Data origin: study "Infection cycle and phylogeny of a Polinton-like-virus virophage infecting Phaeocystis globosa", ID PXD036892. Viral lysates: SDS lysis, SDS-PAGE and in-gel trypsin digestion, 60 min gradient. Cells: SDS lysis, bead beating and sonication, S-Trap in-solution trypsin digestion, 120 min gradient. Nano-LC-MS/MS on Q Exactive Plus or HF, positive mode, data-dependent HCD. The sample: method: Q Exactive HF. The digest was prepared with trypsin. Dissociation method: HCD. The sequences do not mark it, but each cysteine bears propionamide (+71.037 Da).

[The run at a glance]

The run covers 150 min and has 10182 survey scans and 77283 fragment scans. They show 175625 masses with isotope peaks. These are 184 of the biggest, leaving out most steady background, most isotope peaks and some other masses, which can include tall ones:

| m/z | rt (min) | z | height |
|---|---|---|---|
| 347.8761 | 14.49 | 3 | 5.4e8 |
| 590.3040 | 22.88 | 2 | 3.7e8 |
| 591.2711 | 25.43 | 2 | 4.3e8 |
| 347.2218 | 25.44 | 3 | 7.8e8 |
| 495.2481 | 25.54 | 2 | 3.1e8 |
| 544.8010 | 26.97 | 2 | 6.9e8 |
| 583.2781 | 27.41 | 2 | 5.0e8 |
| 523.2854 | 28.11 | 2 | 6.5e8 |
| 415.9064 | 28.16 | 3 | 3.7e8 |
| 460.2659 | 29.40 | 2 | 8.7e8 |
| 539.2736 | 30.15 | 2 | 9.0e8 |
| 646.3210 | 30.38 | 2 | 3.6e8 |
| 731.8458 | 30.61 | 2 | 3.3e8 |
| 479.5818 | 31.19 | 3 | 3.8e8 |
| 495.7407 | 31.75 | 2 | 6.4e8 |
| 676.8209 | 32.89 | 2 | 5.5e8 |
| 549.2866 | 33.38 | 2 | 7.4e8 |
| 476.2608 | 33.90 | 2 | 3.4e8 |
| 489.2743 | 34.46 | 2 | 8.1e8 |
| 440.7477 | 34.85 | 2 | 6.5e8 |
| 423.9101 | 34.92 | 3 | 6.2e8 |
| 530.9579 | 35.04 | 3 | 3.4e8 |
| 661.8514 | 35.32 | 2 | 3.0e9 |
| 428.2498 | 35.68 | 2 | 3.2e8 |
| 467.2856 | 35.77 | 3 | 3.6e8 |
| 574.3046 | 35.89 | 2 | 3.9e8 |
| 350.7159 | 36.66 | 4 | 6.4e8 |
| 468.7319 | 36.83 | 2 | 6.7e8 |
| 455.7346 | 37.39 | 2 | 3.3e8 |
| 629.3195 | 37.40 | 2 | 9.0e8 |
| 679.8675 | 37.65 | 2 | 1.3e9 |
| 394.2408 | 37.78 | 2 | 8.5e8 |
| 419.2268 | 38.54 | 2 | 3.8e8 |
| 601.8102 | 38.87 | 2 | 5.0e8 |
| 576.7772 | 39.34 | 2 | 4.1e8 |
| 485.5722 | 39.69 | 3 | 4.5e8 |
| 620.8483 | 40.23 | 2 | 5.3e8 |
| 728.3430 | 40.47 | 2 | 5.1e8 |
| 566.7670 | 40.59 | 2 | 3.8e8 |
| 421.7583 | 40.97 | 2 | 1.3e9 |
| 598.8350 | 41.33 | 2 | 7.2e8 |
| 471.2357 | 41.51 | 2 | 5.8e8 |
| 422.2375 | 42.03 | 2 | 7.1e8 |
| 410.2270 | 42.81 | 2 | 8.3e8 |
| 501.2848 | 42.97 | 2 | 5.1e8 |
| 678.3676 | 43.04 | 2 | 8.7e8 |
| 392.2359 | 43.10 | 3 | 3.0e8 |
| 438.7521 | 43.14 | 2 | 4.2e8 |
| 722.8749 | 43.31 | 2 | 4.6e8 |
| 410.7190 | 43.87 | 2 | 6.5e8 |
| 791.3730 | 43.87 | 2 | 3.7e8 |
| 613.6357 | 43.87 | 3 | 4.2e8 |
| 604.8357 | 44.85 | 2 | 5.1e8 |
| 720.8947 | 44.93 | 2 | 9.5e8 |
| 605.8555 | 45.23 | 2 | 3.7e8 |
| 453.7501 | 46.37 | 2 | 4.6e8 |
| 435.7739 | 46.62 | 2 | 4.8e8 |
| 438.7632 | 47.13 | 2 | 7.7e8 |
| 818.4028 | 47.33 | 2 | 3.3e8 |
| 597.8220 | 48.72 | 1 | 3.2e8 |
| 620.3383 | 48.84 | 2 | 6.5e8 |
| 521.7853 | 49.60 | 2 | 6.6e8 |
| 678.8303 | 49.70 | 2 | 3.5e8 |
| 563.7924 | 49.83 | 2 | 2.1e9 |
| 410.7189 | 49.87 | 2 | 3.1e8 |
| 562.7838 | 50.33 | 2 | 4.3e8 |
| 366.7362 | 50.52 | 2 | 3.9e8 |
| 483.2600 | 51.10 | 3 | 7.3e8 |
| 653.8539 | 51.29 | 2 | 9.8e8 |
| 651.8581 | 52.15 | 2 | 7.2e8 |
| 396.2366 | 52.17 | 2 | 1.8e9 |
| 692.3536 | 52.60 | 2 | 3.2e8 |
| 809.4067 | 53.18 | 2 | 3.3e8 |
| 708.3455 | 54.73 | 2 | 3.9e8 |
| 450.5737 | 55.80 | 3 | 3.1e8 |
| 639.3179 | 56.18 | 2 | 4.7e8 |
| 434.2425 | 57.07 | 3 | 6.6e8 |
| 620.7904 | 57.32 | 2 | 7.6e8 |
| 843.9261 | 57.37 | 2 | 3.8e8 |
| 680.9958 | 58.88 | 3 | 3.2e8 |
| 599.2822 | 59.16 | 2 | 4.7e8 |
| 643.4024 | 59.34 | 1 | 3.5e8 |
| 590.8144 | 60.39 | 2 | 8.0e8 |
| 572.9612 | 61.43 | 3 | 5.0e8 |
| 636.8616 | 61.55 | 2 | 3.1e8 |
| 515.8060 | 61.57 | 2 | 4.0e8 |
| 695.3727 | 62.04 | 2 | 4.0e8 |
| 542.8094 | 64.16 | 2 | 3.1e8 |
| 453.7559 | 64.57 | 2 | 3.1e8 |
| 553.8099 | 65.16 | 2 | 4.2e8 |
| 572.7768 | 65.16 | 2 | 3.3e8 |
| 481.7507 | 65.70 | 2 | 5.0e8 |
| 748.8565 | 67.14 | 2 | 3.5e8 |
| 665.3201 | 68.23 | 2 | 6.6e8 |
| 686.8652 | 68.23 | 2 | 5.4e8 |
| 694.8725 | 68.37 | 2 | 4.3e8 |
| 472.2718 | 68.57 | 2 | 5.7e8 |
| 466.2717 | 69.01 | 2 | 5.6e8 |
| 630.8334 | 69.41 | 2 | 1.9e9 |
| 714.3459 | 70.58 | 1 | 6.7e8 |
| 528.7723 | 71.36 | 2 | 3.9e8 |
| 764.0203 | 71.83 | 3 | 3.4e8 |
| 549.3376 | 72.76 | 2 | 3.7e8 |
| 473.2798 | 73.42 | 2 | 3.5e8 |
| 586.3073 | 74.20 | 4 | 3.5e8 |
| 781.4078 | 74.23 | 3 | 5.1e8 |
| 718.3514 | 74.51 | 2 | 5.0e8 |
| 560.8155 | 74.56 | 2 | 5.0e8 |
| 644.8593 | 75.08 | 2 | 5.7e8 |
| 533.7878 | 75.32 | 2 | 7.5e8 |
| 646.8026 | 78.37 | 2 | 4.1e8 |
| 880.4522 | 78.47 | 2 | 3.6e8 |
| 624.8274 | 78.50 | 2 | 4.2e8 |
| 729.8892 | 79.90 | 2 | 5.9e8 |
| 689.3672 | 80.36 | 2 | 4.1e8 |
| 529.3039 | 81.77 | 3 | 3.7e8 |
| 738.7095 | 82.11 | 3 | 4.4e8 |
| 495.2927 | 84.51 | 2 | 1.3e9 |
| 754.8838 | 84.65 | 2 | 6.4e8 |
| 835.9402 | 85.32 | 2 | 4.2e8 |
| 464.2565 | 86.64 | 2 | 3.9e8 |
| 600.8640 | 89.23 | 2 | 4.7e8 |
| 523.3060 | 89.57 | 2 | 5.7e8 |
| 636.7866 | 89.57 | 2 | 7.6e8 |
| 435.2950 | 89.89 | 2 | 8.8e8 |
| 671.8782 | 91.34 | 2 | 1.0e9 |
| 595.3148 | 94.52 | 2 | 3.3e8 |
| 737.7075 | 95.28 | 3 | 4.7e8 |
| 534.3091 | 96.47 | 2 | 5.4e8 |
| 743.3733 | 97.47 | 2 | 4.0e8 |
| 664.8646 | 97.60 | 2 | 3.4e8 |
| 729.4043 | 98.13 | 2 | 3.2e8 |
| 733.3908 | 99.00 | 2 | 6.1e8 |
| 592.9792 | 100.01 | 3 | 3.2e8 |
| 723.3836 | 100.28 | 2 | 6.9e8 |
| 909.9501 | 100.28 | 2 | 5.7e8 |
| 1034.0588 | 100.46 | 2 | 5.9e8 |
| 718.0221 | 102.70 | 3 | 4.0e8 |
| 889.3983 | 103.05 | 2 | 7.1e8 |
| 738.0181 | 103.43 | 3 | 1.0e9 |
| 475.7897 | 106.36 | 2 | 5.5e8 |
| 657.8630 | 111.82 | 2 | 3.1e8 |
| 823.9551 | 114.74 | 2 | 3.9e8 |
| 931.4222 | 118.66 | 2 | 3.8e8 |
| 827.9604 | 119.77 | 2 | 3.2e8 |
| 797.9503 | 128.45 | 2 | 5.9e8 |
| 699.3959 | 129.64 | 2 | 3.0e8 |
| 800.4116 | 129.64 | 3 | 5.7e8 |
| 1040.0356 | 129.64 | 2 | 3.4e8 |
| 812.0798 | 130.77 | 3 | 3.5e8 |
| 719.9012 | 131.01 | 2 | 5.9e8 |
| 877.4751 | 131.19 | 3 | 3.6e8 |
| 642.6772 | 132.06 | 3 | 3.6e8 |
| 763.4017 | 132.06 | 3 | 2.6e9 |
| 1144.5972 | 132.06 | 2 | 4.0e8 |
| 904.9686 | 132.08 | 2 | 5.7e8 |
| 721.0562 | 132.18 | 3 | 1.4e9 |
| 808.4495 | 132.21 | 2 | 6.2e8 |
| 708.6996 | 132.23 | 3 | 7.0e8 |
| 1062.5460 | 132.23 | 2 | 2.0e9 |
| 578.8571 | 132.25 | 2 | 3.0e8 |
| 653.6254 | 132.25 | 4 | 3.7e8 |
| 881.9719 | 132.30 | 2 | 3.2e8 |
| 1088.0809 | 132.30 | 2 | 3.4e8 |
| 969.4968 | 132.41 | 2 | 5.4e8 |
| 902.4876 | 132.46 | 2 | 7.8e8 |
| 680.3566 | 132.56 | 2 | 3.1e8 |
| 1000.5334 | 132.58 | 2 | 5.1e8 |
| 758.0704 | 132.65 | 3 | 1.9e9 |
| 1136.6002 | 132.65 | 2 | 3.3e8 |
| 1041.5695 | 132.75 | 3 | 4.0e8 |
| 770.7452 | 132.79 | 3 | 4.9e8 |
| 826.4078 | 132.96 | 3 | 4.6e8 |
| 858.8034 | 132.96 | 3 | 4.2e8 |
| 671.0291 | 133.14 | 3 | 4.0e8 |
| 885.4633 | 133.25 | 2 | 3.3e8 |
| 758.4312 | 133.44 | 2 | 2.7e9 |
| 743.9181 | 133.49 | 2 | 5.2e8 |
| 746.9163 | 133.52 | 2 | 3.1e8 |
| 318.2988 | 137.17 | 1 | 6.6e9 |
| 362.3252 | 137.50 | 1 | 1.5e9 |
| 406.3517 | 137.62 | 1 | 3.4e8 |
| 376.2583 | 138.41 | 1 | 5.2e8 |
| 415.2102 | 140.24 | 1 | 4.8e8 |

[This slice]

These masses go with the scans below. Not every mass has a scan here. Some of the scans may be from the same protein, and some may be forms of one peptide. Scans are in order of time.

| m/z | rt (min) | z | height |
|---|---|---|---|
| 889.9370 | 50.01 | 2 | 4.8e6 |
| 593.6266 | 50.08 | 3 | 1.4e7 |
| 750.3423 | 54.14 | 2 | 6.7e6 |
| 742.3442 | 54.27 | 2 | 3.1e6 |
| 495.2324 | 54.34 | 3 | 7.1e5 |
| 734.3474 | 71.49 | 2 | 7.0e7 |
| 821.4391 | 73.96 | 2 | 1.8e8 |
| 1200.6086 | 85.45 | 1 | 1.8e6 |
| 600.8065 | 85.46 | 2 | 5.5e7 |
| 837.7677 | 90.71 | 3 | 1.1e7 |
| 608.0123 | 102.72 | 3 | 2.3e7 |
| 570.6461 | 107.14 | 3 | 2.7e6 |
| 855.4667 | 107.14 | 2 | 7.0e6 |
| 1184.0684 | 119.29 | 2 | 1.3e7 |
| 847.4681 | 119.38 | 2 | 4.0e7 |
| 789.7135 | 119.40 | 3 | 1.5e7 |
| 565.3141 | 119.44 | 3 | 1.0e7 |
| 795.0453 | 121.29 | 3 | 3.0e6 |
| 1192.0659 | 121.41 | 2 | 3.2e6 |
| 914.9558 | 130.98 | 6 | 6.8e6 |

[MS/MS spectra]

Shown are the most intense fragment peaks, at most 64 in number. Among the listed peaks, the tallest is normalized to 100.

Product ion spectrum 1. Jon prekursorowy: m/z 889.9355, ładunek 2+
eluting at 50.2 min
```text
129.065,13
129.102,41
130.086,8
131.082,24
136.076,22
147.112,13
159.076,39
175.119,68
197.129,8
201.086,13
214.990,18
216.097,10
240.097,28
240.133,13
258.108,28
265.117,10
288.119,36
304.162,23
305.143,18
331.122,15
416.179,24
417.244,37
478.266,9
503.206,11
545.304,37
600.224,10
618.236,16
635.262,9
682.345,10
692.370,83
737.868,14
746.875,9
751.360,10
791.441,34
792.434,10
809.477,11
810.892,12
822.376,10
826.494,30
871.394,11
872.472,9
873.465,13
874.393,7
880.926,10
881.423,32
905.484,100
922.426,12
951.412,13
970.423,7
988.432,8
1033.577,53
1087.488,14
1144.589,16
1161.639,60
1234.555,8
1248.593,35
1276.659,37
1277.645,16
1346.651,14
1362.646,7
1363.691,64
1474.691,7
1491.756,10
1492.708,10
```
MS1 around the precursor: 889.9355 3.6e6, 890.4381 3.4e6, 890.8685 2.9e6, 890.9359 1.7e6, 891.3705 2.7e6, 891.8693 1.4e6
What each peak is:
175.12: y1 +R
417.24: y3 +VE[+14.0157]
545.30: y4 +Q
692.37: y5 +F
791.44: y6 +V
905.48: y7 +N
1033.58: y8 +K
1161.64: y9 +Q
1276.66: y10 +D
1363.69: y11 +S
682.35: y11^2+
1491.76: y12 +Q
288.12: b3 +SGE[+14.0157]
416.18: b4 +Q
503.21: b5 +S
618.24: b6 +D
874.39: b8 +QK
988.43: b9 +N
1087.49: b10 +V
1234.56: b11 +F
1362.65: b12 +Q
1346.65: y11-NH3
737.87: y12-NH3^2+
600.22: b6-H2O
970.42: b9-H2O
880.93: p-H2O^2+
881.42: p-NH3^2+
201.09: internal-GE[+14.0157]
216.10: internal-QS
331.12: internal-QSD
Possible identities:
1. SGE[+14.0157]QSDQKNVFQVE[+14.0157]R | low, 40%
2. something else | low, 60%
From: Pyruvate carboxylase (PANT1444_LOCUS3709, A0A7S0HFK9, Phaeocystis antarctica), if the peptide is right

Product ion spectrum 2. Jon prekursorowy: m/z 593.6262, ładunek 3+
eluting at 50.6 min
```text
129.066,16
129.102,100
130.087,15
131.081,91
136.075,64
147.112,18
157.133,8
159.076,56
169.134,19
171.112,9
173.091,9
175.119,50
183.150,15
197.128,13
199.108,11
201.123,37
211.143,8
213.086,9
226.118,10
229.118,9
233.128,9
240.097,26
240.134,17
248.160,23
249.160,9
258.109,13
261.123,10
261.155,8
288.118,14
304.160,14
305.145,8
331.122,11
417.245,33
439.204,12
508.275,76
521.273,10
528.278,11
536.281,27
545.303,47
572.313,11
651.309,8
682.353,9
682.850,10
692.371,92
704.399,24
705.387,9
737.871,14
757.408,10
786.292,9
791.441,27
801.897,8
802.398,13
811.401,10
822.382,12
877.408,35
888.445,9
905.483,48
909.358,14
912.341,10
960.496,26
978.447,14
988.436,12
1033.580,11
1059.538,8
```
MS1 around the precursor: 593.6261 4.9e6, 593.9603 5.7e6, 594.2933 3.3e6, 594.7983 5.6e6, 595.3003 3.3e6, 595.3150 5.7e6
What each peak is:
175.12: y1 +R
417.25: y3 +VE[+14.0157]
545.30: y4 +Q
692.37: y5 +F
791.44: y6 +V
905.48: y7 +N
1033.58: y8 +K
682.35: y11^2+ +SDQ
288.12: b3 +SGE[+14.0157]
988.44: b9
528.28: y4-NH3
572.31: y9-H2O^2+
737.87: y12-NH3^2+
331.12: internal-QSD
682.85: y11^2+ iso1
Possible identities:
1. SGE[+14.0157]QSDQKNVFQVE[+14.0157]R | low, 60%
2. something else | low, 40%
From: Pyruvate carboxylase (PANT1444_LOCUS3709, A0A7S0HFK9, Phaeocystis antarctica), if the peptide is right

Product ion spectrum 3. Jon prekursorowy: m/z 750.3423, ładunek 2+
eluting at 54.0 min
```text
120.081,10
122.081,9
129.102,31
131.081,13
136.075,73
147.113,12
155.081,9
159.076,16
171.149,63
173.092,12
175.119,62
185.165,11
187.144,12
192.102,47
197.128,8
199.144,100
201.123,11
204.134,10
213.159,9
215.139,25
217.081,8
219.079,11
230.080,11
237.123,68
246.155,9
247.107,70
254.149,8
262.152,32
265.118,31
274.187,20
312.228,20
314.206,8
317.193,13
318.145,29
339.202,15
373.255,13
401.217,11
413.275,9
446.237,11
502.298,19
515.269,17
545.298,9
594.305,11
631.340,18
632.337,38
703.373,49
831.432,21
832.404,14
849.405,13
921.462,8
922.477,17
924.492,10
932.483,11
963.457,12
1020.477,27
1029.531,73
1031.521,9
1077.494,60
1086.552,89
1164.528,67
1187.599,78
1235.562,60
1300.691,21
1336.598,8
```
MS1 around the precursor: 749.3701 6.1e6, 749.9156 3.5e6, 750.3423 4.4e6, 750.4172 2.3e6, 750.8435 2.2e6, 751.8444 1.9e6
What each peak is:
175.12: y1 +R
274.19: y2 +V
373.26: y3 +V
502.30: y4 +E
631.34: y5 +E
849.41: y6 +W[+31.9898]
963.46: y7 +N
1020.48: y8 +G
1077.49: y9 +G
1164.53: y10 +S
1235.56: y11 +A
265.12: b2 +YT
247.11: b2-H2O
318.15: b3-H2O
237.12: a2
136.08: imm(Y)
Possible identities:
1. YTASGGNW[+31.9898]EEVVR | fairly high, 90%
From: Pyruvate carboxylase (PANT1444_LOCUS3709, A0A7S0HFK9, Phaeocystis antarctica)

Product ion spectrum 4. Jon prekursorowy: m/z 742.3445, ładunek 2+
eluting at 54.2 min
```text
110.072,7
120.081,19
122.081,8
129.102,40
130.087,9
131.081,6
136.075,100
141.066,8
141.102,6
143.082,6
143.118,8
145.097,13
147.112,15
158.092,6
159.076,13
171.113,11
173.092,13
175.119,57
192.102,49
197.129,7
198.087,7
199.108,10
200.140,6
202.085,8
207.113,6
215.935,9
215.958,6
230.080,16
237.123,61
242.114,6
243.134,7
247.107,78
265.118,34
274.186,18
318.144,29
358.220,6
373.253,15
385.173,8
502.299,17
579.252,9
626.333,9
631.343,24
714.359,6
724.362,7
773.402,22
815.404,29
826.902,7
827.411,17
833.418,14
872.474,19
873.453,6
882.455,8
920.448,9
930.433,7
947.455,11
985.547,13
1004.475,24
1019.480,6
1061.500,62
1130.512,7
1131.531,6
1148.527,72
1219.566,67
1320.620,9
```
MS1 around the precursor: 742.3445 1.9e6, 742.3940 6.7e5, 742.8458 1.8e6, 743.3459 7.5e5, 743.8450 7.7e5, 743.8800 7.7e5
Compared with scan 3, the neutral mass is about 16.00 Da lighter. Recurring here: scan 3's b2, y1, y2, y3, y4 and y5. Moved by the same mass: that scan's y6 to 833.42, y7 to 947.46, y8 to 1004.48, y9 to 1061.50, y10 to 1148.53.
What each peak is:
175.12: y1 +R
274.19: y2 +V
373.25: y3 +V
502.30: y4 +E
631.34: y5 +E
833.42: y6 +W[+15.9949]
947.46: y7 +N
1004.48: y8 +G
1061.50: y9 +G
1148.53: y10 +S
1219.57: y11 +A
1320.62: y12 +T
265.12: b2 +YT
158.09: y1-NH3
815.40: y6-H2O
930.43: y7-NH3
1130.51: y10-H2O
247.11: b2-H2O
318.14: b3-H2O
237.12: a2
131.08: internal-AS-CO
141.07: internal-AS-H2O
145.10: internal-TA-CO
159.08: internal-AS
173.09: internal-TA
136.08: imm(Y)
Possible identities:
1. YTASGGNW[+15.9949]EEVVR | fairly high, 90%
From: Pyruvate carboxylase (PANT1444_LOCUS3709, A0A7S0HFK9, Phaeocystis antarctica)

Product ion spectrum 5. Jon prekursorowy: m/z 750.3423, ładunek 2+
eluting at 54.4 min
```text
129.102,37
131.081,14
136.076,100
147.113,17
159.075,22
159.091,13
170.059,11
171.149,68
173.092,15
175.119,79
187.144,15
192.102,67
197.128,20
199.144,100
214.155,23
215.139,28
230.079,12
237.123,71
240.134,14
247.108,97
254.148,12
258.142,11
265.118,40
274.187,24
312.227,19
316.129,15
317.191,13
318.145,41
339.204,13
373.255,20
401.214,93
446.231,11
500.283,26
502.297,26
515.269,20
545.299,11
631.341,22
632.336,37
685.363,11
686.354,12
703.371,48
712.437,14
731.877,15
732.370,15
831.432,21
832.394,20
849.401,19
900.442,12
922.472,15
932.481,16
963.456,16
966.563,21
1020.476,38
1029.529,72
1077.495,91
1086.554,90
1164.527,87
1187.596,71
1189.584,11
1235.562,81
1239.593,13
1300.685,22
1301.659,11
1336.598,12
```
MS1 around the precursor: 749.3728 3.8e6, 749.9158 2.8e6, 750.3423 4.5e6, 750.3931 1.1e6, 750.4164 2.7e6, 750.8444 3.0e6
Same precursor as scan 3 and at about the same time. The peaks in common include that scan's y4, y5, y6, y7, y8, y9, y10 and y11.
What each peak is:
175.12: y1 +R
274.19: y2 +V
373.26: y3 +V
502.30: y4 +E
631.34: y5 +E
849.40: y6 +W[+31.9898]
963.46: y7 +N
1020.48: y8 +G
1077.50: y9 +G
1164.53: y10 +S
1235.56: y11 +A
265.12: b2 +YT
247.11: b2-H2O
318.15: b3-H2O
237.12: a2
131.08: internal-AS-CO
159.08: internal-AS
171.15: internal-VV-CO
173.09: internal-TA
199.14: internal-VV
136.08: imm(Y)
159.09: imm(W)
Possible identities:
1. YTASGGNW[+31.9898]EEVVR | fairly high, 90%
From: Pyruvate carboxylase (PANT1444_LOCUS3709, A0A7S0HFK9, Phaeocystis antarctica)

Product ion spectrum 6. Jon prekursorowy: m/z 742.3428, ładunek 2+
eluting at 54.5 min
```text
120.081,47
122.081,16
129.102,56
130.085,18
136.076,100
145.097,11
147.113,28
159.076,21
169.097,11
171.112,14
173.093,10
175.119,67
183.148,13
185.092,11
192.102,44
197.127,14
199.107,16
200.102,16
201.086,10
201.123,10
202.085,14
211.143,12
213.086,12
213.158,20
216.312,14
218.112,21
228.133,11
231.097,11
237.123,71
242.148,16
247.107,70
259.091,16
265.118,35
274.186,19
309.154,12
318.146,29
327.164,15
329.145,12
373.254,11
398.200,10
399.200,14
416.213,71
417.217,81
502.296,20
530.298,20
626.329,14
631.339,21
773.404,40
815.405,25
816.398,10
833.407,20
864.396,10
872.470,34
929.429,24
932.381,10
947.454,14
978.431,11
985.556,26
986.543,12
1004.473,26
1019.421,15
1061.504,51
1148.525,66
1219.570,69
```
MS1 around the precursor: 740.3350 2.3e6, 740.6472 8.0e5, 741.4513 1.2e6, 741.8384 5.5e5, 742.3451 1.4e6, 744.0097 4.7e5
Same precursor as scan 4 and at about the same time. The peaks in common include scan 4's y4, y5, y6, y7, y8, y9, y10 and y11.
What each peak is:
175.12: y1 +R
274.19: y2 +V
373.25: y3 +V
502.30: y4 +E
631.34: y5 +E
833.41: y6 +W[+15.9949]
417.22: y6^2+
947.45: y7 +N
1004.47: y8 +G
1061.50: y9 +G
1148.53: y10 +S
1219.57: y11 +A
265.12: b2 +YT
815.41: y6-H2O
816.40: y6-NH3
247.11: b2-H2O
318.15: b3-H2O
237.12: a2
145.10: internal-TA-CO
159.08: internal-AS
173.09: internal-TA
231.10: internal-EE-CO
259.09: internal-EE
136.08: imm(Y)
Possible identities:
1. YTASGGNW[+15.9949]EEVVR | fairly high, 90%
From: Pyruvate carboxylase (PANT1444_LOCUS3709, A0A7S0HFK9, Phaeocystis antarctica)

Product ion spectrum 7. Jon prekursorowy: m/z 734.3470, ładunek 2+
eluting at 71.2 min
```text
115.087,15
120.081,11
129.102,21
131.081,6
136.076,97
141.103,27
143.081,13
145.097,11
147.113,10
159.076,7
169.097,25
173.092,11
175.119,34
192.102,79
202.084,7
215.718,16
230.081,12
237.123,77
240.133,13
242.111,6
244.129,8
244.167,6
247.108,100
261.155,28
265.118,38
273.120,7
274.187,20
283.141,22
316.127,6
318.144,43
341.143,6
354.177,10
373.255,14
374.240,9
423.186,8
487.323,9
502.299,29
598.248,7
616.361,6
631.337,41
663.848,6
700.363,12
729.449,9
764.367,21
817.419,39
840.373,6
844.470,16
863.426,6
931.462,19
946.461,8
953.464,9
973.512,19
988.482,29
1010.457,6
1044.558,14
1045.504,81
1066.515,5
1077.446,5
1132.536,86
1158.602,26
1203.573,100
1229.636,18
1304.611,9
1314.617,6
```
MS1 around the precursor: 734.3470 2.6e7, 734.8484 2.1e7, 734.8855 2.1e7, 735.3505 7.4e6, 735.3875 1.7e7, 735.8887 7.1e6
Against scan 6, the neutral mass is about 15.99 Da lighter. Shared peaks include scan 6's b2, y1, y2, y3, y4 and y5. Moved by the same mass: that scan's y6 to 817.42, y7 to 931.46, y8 to 988.48, y9 to 1045.50, y10 to 1132.54.
What each peak is:
175.12: y1 +R
274.19: y2 +V
373.26: y3 +V
502.30: y4 +E
631.34: y5 +E
817.42: y6 +W
931.46: y7 +N
988.48: y8 +G
1045.50: y9 +G
1132.54: y10 +S
1203.57: y11 +A
1304.61: y12 +T
265.12: b2 +YT
423.19: b4 +AS
247.11: b2-H2O
318.14: b3-H2O
237.12: a2
131.08: internal-AS-CO
145.10: internal-TA-CO
159.08: internal-AS
173.09: internal-TA
202.08: internal-SGG
273.12: internal-ASGG
316.13: internal-WE
136.08: imm(Y)
Possible identities:
1. YTASGGNWEEVVR | high, 99%
From: Pyruvate carboxylase (PANT1444_LOCUS3709, A0A7S0HFK9, Phaeocystis antarctica)

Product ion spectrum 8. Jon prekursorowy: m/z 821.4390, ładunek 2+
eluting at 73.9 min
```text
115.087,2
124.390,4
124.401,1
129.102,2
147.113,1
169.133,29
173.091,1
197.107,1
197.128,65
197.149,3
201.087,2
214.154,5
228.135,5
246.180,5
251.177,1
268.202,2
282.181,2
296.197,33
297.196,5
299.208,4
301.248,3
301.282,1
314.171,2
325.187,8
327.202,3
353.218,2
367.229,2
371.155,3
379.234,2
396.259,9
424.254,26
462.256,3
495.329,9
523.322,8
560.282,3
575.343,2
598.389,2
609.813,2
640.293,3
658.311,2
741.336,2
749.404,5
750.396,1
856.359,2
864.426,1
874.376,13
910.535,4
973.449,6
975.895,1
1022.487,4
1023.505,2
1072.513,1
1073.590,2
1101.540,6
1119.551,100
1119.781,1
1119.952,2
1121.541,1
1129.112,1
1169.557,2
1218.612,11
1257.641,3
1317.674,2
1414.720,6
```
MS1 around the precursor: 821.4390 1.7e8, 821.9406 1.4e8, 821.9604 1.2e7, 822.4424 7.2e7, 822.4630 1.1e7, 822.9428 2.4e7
What each peak is: nothing assigned
Possible identities: no confident match

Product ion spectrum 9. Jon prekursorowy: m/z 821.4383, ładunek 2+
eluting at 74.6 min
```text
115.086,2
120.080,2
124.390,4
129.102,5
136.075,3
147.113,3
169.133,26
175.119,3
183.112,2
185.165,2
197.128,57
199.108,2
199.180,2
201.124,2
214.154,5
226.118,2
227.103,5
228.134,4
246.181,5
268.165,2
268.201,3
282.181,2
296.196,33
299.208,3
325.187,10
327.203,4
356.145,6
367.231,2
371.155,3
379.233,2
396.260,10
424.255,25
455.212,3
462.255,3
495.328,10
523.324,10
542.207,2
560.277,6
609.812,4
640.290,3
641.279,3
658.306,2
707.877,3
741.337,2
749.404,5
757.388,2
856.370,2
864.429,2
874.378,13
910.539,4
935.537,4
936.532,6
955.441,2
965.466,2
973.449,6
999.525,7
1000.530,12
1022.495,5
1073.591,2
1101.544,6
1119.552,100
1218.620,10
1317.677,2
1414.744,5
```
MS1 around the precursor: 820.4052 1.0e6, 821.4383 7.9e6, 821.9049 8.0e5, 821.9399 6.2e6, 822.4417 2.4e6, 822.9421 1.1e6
What each peak is: nothing assigned
Possible identities: no reliable match

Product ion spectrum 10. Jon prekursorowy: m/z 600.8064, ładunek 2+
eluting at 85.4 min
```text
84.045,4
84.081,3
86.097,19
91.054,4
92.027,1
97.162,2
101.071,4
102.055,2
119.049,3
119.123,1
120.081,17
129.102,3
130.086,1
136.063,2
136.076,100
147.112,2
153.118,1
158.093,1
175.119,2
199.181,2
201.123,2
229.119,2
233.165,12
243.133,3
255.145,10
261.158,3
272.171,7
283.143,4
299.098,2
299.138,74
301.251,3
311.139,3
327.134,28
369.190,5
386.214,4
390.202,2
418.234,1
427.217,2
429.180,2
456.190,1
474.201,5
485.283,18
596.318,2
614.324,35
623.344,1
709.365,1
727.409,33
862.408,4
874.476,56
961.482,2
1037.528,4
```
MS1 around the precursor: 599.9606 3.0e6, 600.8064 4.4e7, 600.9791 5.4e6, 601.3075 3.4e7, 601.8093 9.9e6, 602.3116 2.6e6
What each peak is:
175.12: y1 +R
272.17: y2 +P
386.21: y3 +N
485.28: y4 +V
614.32: y5 +E
727.41: y6 +I
874.48: y7 +F
327.13: b2 +YY
474.20: b3 +F
158.09: y1-NH3
255.15: y2-NH3
369.19: y3-NH3
596.32: y5-H2O
456.19: b3-H2O
299.14: a2
201.12: internal-EV-CO
229.12: internal-EV
233.17: internal-FI-CO
243.13: internal-IE
261.16: internal-FI
283.14: internal-YF-CO
311.14: internal-YF
390.20: internal-FIE
84.05: imm(E-H2O)
86.10: imm(L/I)
102.06: imm(E)
120.08: imm(F)
136.08: imm(Y)
Possible identities:
1. YYFIEVNPR | high, 99%
From: Pyruvate carboxylase (PANT1444_LOCUS3709, A0A7S0HFK9, Phaeocystis antarctica)

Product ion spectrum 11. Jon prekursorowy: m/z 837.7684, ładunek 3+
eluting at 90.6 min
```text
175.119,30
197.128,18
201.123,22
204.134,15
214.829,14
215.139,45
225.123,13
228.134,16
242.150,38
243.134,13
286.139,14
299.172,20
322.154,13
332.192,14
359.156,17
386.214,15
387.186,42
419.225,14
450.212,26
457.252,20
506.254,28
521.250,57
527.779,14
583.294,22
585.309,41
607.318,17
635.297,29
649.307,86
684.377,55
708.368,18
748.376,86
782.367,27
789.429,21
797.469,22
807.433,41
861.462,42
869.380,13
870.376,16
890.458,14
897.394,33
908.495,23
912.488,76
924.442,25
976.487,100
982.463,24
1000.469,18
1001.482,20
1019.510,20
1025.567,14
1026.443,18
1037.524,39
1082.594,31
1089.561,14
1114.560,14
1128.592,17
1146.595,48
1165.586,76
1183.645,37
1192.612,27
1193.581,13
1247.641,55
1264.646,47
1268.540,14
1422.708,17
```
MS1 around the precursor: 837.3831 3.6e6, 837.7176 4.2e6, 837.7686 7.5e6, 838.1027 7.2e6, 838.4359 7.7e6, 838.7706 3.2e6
What each peak is:
175.12: y1 +R
322.15: y2 +M[+15.9949]
450.21: y3 +Q
521.25: y4 +A
649.31: y5 +Q
748.38: y6 +V
861.46: y7 +L
976.49: y8 +D
1089.56: y9 +I
1146.60: y10 +G
1247.64: y11 +T
242.15: b2 +IQ
607.32: b5 +VEH
708.37: b6 +T
807.43: b7 +V
1037.52: b9 +TE
1165.59: b10 +Q
583.29: b10^2+
1264.65: b11 +V
1422.71: b13 +TG
386.21: y3-CH4SO
457.25: y4-CH4SO
585.31: y5-CH4SO
684.38: y6-CH4SO
912.49: y8-CH4SO
1025.57: y9-CH4SO
1082.59: y10-CH4SO
1128.59: y10-H2O
1183.65: y11-CH4SO
225.12: b2-NH3
789.43: b7-H2O
1019.51: b9-H2O
201.12: internal-TV
228.13: internal-QV
286.14: internal-GID
299.17: internal-VQA
359.16: internal-TEQ
387.19: internal-TGID
Possible identities:
1. IQVEHTVTEQVTGIDLVQAQM[+15.9949]R | high, 99%
From: Pyruvate carboxylase (PANT1444_LOCUS3709, A0A7S0HFK9, Phaeocystis antarctica)
Further peaks fit a co-eluting peptide: EIETYHNLLEGGQEDFESSGAGK (3+), giving y2 204.13, b2 243.13, y4 332.19, y5 419.23, y6 506.25, y7 635.30, y8 782.37, y9 897.39, b8 1000.47, y10 1026.44, y13 1268.54

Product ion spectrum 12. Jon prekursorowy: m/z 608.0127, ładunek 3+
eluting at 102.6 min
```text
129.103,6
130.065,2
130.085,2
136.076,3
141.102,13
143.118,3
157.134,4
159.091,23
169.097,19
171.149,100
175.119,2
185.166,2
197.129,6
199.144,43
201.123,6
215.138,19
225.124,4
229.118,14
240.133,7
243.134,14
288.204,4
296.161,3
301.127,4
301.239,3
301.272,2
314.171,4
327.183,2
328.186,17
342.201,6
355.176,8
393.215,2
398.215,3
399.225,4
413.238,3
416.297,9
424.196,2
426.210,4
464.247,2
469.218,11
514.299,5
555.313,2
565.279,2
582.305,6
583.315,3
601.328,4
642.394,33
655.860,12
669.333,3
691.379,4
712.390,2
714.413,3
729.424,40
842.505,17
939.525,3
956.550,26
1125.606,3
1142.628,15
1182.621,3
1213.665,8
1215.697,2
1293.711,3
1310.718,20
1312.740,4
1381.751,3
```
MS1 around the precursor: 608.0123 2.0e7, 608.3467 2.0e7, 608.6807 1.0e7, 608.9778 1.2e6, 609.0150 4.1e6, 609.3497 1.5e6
What each peak is: nothing assigned
Possible identities: no reliable match

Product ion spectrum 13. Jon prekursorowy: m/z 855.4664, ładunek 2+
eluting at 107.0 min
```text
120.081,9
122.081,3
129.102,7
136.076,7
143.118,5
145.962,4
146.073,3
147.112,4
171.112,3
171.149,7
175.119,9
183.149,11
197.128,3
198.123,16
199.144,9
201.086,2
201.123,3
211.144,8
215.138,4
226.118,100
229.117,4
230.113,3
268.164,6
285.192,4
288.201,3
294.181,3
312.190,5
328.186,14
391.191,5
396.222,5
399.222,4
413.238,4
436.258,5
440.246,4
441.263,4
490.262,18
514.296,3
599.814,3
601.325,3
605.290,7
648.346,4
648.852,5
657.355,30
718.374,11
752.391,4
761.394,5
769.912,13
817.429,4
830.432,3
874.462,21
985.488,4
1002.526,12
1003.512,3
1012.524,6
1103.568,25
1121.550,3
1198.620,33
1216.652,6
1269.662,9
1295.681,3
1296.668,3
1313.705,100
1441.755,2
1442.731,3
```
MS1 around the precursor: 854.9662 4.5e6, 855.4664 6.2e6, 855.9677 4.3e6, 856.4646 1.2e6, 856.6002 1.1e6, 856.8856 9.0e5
What each peak is:
175.12: y1 +R
288.20: y2 +L
514.30: y4 +PE
1198.62: y10
599.81: y10^2+
1269.66: y11 +A
199.14: b2 +VV
328.19: b3 +E
171.15: a2
Possible identities:
1. VVEIAPAW[+31.9898]NLAPELR | medium, 80%
2. something else | very low, 20%
From: Pyruvate carboxylase (PANT1444_LOCUS3709, A0A7S0HFK9, Phaeocystis antarctica), if the peptide is right

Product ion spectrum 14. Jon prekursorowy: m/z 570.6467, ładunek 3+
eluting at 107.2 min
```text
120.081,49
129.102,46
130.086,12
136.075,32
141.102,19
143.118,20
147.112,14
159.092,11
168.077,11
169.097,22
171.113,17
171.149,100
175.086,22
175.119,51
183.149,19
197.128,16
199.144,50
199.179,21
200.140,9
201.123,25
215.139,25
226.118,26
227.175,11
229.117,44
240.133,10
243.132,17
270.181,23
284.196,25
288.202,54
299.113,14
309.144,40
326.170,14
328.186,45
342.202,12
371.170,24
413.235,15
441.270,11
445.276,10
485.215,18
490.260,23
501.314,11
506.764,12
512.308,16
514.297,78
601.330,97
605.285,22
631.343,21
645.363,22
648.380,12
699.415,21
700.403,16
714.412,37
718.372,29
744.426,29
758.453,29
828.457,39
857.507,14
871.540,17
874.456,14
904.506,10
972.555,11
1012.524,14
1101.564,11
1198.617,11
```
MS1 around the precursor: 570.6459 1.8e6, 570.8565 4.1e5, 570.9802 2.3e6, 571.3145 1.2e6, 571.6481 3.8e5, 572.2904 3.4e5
What each peak is:
175.12: y1 +R
288.20: y2 +L
514.30: y4 +PE
1101.56: y9
1198.62: y10 +P
199.14: b2 +VV
328.19: b3 +E
441.27: b4 +I
512.31: b5 +A
506.76: y8-H2O^2+
171.15: a2
240.13: internal-APA
342.20: internal-VEI
159.09: imm(W)
Possible identities:
1. VVEIAPAW[+31.9898]NLAPELR | fairly high, 85%
2. something else | very low, 15%
From: Pyruvate carboxylase (PANT1444_LOCUS3709, A0A7S0HFK9, Phaeocystis antarctica)

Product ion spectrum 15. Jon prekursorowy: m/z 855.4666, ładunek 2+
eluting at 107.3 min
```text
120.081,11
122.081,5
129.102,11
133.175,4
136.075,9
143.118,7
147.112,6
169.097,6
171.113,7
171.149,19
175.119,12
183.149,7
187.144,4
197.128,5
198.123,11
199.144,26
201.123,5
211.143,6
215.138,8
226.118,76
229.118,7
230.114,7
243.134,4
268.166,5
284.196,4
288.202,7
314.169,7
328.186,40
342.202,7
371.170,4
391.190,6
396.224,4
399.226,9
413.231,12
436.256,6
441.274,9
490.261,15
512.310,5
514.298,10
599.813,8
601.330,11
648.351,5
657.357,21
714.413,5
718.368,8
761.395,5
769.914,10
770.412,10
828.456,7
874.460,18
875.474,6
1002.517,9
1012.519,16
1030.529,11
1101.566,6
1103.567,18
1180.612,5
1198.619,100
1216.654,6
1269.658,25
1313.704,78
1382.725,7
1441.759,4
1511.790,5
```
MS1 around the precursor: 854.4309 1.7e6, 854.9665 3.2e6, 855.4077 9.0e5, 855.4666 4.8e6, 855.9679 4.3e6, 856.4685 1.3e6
Same neutral mass as scan 14, at another charge and at about the same time. Shared peaks include scan 14's b3, b4, b5, y1, y2, y4, y9 and y10.
What each peak is:
175.12: y1 +R
288.20: y2 +L
514.30: y4 +PE
1030.53: y8
1101.57: y9 +A
1198.62: y10 +P
599.81: y10^2+
1269.66: y11 +A
1511.79: y13 +EI
199.14: b2 +VV
328.19: b3 +E
441.27: b4 +I
512.31: b5 +A
1180.61: y10-H2O
171.15: a2
314.17: internal-EIA
342.20: internal-VEI
396.22: internal-NLAP
Possible identities:
1. VVEIAPAW[+31.9898]NLAPELR | fairly high, 85%
2. something else | very low, 15%
From: Pyruvate carboxylase (PANT1444_LOCUS3709, A0A7S0HFK9, Phaeocystis antarctica)

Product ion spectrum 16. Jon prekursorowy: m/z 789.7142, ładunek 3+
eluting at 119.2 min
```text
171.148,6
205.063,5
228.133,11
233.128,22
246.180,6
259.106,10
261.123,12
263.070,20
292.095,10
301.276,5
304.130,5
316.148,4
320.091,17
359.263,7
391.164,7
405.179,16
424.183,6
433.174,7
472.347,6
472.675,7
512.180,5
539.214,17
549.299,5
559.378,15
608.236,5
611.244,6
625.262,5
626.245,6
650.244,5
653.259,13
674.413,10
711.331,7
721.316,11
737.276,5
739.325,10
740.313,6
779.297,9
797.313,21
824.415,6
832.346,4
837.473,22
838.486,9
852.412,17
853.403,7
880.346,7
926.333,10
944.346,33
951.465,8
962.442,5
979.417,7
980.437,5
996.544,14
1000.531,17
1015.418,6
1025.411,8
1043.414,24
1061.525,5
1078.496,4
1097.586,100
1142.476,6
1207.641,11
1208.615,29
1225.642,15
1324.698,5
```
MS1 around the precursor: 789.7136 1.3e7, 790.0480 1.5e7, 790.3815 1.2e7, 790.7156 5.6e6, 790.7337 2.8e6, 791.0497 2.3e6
What each peak is:
246.18: y2 +VK
359.26: y3 +L
472.35: y4 +L
559.38: y5 +S
674.41: y6 +D
837.47: y7 +Y
1000.53: y8 +Y
1097.59: y9 +P
549.30: y9^2+
1225.64: y10 +Q
1324.70: y11 +V
263.07: b2 +M[+15.9949]D
320.09: b3 +G
433.17: b4 +I
653.26: b6 +GY
797.31: b8 +SG
944.35: b9 +M[+15.9949]
1043.41: b10 +V
1142.48: b11 +V
1207.64: y10-H2O
1208.62: y10-NH3
779.30: b8-H2O
880.35: b9-CH4SO
926.33: b9-H2O
979.42: b10-CH4SO
1025.41: b10-H2O
292.10: a3
405.18: a4
625.26: a6
1015.42: a10
205.06: internal-GM[+15.9949]
228.13: internal-VQ
233.13: internal-PY-CO
261.12: internal-PY
304.13: internal-GM[+15.9949]V
316.15: internal-DSL
391.16: internal-SGM[+15.9949]V
424.18: internal-PYY
539.21: internal-PYYD
626.25: internal-PYYDS
739.33: internal-PYYDSL
Possible identities:
1. M[+15.9949]DGIGYSGM[+15.9949]VVQPYYDSLLVK | high, 99%
From: Pyruvate carboxylase (PANT1444_LOCUS3709, A0A7S0HFK9, Phaeocystis antarctica)

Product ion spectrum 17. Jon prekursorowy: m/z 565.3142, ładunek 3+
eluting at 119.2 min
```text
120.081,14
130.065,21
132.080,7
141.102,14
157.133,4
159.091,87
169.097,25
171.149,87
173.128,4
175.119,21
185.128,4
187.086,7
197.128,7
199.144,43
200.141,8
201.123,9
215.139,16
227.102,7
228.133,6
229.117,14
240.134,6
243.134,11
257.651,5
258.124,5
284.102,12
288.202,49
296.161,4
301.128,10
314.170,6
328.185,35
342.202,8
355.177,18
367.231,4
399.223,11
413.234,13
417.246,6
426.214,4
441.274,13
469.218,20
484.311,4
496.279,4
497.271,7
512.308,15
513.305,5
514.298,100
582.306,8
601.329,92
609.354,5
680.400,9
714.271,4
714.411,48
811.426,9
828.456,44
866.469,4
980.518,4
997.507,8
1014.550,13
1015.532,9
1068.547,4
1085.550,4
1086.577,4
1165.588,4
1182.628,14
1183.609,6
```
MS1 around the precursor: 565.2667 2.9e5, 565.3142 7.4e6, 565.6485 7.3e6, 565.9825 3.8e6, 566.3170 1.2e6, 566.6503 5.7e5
What each peak is: nothing assigned
Possible identities: not identified

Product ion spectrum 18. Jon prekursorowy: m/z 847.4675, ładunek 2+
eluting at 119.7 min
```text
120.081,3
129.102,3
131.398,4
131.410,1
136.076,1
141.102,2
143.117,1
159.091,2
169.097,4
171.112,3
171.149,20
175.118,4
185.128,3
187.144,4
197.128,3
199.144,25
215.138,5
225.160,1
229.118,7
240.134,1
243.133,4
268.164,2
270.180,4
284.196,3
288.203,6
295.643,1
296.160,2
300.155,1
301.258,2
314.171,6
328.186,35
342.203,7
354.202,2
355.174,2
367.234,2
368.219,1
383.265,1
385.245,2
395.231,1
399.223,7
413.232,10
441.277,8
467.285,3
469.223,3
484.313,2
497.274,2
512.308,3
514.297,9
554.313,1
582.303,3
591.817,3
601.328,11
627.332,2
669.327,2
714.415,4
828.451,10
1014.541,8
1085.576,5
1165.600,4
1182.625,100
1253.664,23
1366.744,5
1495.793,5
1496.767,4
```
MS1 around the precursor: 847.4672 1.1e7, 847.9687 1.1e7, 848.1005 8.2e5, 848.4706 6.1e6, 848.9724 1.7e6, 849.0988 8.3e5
What each peak is: nothing assigned
Possible identities: unknown

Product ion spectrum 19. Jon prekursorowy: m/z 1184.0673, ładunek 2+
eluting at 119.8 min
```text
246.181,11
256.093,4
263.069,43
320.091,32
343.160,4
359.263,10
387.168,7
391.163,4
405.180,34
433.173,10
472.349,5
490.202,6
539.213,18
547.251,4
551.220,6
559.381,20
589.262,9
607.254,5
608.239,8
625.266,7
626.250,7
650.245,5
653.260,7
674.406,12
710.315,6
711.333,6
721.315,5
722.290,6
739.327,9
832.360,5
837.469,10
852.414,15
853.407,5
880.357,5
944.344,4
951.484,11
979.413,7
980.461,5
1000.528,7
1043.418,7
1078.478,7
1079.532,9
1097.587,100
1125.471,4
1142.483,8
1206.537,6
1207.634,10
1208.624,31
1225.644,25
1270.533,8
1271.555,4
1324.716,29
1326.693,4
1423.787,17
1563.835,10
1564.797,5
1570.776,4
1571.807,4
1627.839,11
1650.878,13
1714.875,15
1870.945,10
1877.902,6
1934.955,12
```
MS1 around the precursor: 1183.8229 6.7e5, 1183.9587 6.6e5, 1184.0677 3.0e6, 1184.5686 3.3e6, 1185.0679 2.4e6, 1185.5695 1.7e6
The same neutral mass as scan 16, in a different charge state. Shared peaks include scan 16's y4, y5, y6, y7, y8, y9, y10 and y11.
What each peak is:
246.18: y2 +VK
359.26: y3 +L
472.35: y4 +L
559.38: y5 +S
674.41: y6 +D
837.47: y7 +Y
1000.53: y8 +Y
1097.59: y9 +P
1225.64: y10 +Q
1324.72: y11 +V
1423.79: y12 +V
1627.84: y14 +GM[+15.9949]
1714.88: y15 +S
1934.96: y17 +GY
263.07: b2 +M[+15.9949]D
320.09: b3 +G
433.17: b4 +I
490.20: b5 +G
653.26: b6 +Y
944.34: b9 +SGM[+15.9949]
1043.42: b10 +V
1142.48: b11 +V
1270.53: b12 +Q
1207.63: y10-H2O
1208.62: y10-NH3
1563.84: y14-CH4SO
1650.88: y15-CH4SO
1870.95: y17-CH4SO
256.09: b3-CH4SO
589.26: b6-CH4SO
722.29: b7-H2O
979.41: b10-CH4SO
1206.54: b12-CH4SO
405.18: a4
625.27: a6
343.16: internal-DGIG
391.16: internal-SGM[+15.9949]V
539.21: internal-PYYD
739.33: internal-PYYDSL
Possible identities:
1. M[+15.9949]DGIGYSGM[+15.9949]VVQPYYDSLLVK | high, 99%
From: Pyruvate carboxylase (PANT1444_LOCUS3709, A0A7S0HFK9, Phaeocystis antarctica)

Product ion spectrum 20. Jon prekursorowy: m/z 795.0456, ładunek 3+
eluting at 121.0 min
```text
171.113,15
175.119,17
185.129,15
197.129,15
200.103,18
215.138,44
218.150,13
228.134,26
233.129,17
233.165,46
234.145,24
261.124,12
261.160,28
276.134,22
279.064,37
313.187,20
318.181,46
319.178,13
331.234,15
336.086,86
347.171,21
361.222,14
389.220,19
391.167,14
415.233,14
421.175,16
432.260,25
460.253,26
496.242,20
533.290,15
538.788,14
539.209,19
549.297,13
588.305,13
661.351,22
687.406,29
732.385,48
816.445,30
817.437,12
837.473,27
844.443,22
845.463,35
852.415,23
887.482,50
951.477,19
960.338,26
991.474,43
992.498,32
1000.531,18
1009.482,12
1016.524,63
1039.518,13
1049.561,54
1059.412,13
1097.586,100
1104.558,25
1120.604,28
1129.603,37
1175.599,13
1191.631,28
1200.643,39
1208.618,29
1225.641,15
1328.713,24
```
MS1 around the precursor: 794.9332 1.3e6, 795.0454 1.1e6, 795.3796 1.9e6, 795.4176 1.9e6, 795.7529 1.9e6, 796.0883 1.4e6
What each peak is:
837.47: y7
1000.53: y8 +Y
1097.59: y9 +P
549.30: y9^2+
1225.64: y10 +Q
279.06: b2 +M[+31.9898]D
336.09: b3 +G
960.34: b9
1059.41: b10 +V
1208.62: y10-NH3
228.13: internal-GIG
391.17: internal-SGM[+15.9949]V
539.21: internal-PYYD
Possible identities:
1. M[+31.9898]DGIGYSGM[+15.9949]VVQPYYDSLLVK | very low, 35%
2. something else | medium, 65%
From: Pyruvate carboxylase (PANT1444_LOCUS3709, A0A7S0HFK9, Phaeocystis antarctica), if the peptide is right

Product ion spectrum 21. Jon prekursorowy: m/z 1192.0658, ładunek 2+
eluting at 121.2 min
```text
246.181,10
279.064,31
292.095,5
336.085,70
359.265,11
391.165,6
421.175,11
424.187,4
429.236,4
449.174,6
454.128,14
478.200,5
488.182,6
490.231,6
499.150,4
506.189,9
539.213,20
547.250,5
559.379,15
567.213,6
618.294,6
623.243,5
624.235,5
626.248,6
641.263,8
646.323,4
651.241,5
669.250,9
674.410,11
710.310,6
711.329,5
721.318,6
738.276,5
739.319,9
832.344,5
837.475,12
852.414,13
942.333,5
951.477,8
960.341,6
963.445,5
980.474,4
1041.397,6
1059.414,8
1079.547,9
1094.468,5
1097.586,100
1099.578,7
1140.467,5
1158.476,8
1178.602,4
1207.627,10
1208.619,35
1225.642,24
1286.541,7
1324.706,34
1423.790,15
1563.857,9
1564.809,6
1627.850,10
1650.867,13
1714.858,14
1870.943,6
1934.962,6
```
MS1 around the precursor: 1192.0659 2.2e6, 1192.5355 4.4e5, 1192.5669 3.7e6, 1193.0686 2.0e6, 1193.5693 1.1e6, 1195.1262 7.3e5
Compared with scan 16, this peptide measures about 16.00 Da heavier. Shared peaks include that scan's y2, y3, y5, y6, y7, y9, y10 and y11. Moved by the same mass: scan 16's b2 to 279.06, b3 to 336.09, b4 to 449.17, b6 to 669.25, b9 to 960.34.
What each peak is:
246.18: y2 +VK
359.27: y3 +L
559.38: y5 +SL
674.41: y6 +D
837.48: y7 +Y
1097.59: y9 +PY
1225.64: y10 +Q
1324.71: y11 +V
1423.79: y12 +V
1627.85: y14 +GM[+15.9949]
1714.86: y15 +S
1934.96: y17 +GY
279.06: b2 +M[+31.9898]D
336.09: b3 +G
449.17: b4 +I
506.19: b5 +G
669.25: b6 +Y
960.34: b9 +SGM[+15.9949]
1059.41: b10 +V
1158.48: b11 +V
1286.54: b12 +Q
1207.63: y10-H2O
1208.62: y10-NH3
1650.87: y15-CH4SO
488.18: b5-H2O
651.24: b6-H2O
738.28: b7-H2O
942.33: b9-H2O
1041.40: b10-H2O
1140.47: b11-H2O
421.18: a4
478.20: a5
641.26: a6
292.10: internal-SGM[+15.9949]
391.17: internal-SGM[+15.9949]V
424.19: internal-PYY
429.24: internal-DSLL
539.21: internal-PYYD
626.25: internal-PYYDS
Possible identities:
1. M[+31.9898]DGIGYSGM[+15.9949]VVQPYYDSLLVK | fairly high, 90%
From: Pyruvate carboxylase (PANT1444_LOCUS3709, A0A7S0HFK9, Phaeocystis antarctica)

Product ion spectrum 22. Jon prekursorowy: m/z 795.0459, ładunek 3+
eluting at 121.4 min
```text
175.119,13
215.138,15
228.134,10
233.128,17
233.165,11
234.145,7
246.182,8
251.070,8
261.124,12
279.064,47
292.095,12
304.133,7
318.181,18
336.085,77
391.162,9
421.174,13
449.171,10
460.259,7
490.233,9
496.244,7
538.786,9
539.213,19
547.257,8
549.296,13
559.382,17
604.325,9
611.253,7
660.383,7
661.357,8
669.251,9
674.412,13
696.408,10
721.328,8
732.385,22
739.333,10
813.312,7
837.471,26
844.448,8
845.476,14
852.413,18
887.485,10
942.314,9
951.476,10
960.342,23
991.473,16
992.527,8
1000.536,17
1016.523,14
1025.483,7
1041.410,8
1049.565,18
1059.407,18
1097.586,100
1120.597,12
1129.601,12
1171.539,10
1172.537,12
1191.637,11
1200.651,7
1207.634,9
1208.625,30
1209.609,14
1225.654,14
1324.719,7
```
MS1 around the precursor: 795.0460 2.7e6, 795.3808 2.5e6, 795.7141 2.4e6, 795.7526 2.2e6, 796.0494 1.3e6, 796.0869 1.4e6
Same neutral mass as scan 21, in a different charge state and at about the same time. The peaks in common include scan 21's b10, y2, y5, y6, y7, y9, y10 and y11.
What each peak is:
246.18: y2 +VK
559.38: y5 +SLL
674.41: y6 +D
837.47: y7 +Y
1000.54: y8 +Y
1097.59: y9 +P
549.30: y9^2+
1225.65: y10 +Q
1324.72: y11 +V
279.06: b2 +M[+31.9898]D
336.09: b3 +G
449.17: b4 +I
669.25: b6 +GY
813.31: b8 +SG
960.34: b9 +M[+15.9949]
1059.41: b10 +V
1207.63: y10-H2O
1208.63: y10-NH3
604.33: y10-H2O^2+
1041.41: b10-H2O
251.07: a2
421.17: a4
228.13: internal-VQ
233.13: internal-PY-CO
261.12: internal-PY
292.10: internal-SGM[+15.9949]
304.13: internal-GM[+15.9949]V
391.16: internal-SGM[+15.9949]V
539.21: internal-PYYD
739.33: internal-PYYDSL
Possible identities:
1. M[+31.9898]DGIGYSGM[+15.9949]VVQPYYDSLLVK | fairly high, 90%
From: Pyruvate carboxylase (PANT1444_LOCUS3709, A0A7S0HFK9, Phaeocystis antarctica)

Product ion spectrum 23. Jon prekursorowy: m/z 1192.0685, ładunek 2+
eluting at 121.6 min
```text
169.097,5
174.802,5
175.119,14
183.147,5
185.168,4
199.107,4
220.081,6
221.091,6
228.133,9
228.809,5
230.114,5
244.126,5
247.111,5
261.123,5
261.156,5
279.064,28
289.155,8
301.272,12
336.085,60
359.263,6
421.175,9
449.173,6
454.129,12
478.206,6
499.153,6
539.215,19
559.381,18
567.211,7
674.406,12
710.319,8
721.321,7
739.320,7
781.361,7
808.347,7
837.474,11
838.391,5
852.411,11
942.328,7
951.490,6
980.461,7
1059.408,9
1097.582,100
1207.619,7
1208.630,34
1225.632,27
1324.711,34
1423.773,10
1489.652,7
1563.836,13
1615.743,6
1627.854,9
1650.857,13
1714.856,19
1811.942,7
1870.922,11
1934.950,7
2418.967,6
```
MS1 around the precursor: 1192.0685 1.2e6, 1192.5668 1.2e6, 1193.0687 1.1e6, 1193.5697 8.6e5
The same precursor as scan 21 and at about the same time. The peaks in common include scan 21's y7, y9, y10, y11, y12, y14, y15 and y17.
What each peak is:
359.26: y3 +LVK
559.38: y5 +SL
674.41: y6 +D
837.47: y7 +Y
1097.58: y9 +PY
1225.63: y10 +Q
1324.71: y11 +V
1423.77: y12 +V
1627.85: y14 +GM[+15.9949]
1714.86: y15 +S
1934.95: y17 +GY
279.06: b2 +M[+31.9898]D
336.09: b3 +G
449.17: b4 +I
1059.41: b10
1207.62: y10-H2O
1208.63: y10-NH3
1563.84: y14-CH4SO
942.33: b9-H2O
421.18: a4
221.09: internal-GY
228.13: internal-VQ
247.11: internal-M[+15.9949]V
261.12: internal-PY
539.22: internal-PYYD
Possible identities:
1. M[+31.9898]DGIGYSGM[+15.9949]VVQPYYDSLLVK | fairly high, 90%
From: Pyruvate carboxylase (PANT1444_LOCUS3709, A0A7S0HFK9, Phaeocystis antarctica)

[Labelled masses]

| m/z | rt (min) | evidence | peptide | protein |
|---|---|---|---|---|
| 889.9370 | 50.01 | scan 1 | SGE[+14.0157]QSDQKNVFQVE[+14.0157]R (only a guess) | Pyruvate carboxylase (A0A7S0HFK9), if the peptide is right |
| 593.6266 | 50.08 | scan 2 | SGE[+14.0157]QSDQKNVFQVE[+14.0157]R (uncertain) | Pyruvate carboxylase (A0A7S0HFK9), if the peptide is right |
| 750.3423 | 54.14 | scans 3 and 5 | YTASGGNW[+31.9898]EEVVR | Pyruvate carboxylase (A0A7S0HFK9) |
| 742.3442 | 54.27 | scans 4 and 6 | YTASGGNW[+15.9949]EEVVR | Pyruvate carboxylase (A0A7S0HFK9) |
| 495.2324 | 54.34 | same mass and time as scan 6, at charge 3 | YTASGGNW[+15.9949]EEVVR | Pyruvate carboxylase (A0A7S0HFK9) |
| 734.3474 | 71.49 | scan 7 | YTASGGNWEEVVR | Pyruvate carboxylase (A0A7S0HFK9) |
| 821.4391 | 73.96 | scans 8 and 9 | unknown | - |
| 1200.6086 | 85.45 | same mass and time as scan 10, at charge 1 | YYFIEVNPR | Pyruvate carboxylase (A0A7S0HFK9) |
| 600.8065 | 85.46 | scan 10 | YYFIEVNPR | Pyruvate carboxylase (A0A7S0HFK9) |
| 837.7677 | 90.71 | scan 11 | IQVEHTVTEQVTGIDLVQAQM[+15.9949]R | Pyruvate carboxylase (A0A7S0HFK9) |
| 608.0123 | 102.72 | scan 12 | unknown | - |
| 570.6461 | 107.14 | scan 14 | VVEIAPAW[+31.9898]NLAPELR | Pyruvate carboxylase (A0A7S0HFK9) |
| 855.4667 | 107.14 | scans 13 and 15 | VVEIAPAW[+31.9898]NLAPELR | Pyruvate carboxylase (A0A7S0HFK9) |
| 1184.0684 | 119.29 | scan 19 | M[+15.9949]DGIGYSGM[+15.9949]VVQPYYDSLLVK | Pyruvate carboxylase (A0A7S0HFK9) |
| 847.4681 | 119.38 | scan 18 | unknown | - |
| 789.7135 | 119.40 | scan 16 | M[+15.9949]DGIGYSGM[+15.9949]VVQPYYDSLLVK | Pyruvate carboxylase (A0A7S0HFK9) |
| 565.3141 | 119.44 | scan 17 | unknown | - |
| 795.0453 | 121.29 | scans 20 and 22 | M[+31.9898]DGIGYSGM[+15.9949]VVQPYYDSLLVK | Pyruvate carboxylase (A0A7S0HFK9) |
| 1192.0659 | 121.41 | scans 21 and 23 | M[+31.9898]DGIGYSGM[+15.9949]VVQPYYDSLLVK | Pyruvate carboxylase (A0A7S0HFK9) |
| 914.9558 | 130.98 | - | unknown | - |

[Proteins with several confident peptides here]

- Scans 3, 4, 5, 6, 7, 10, 11, 14, 15, 16, 19, 21, 22 and 23: 5 peptides of Pyruvate carboxylase (PANT1444_LOCUS3709, A0A7S0HFK9, Phaeocystis antarctica). These scans cover residues 273-287, 319-349 and 406-439 of its 1209 residues. Scans 1, 2, 13 and 20 may belong here too.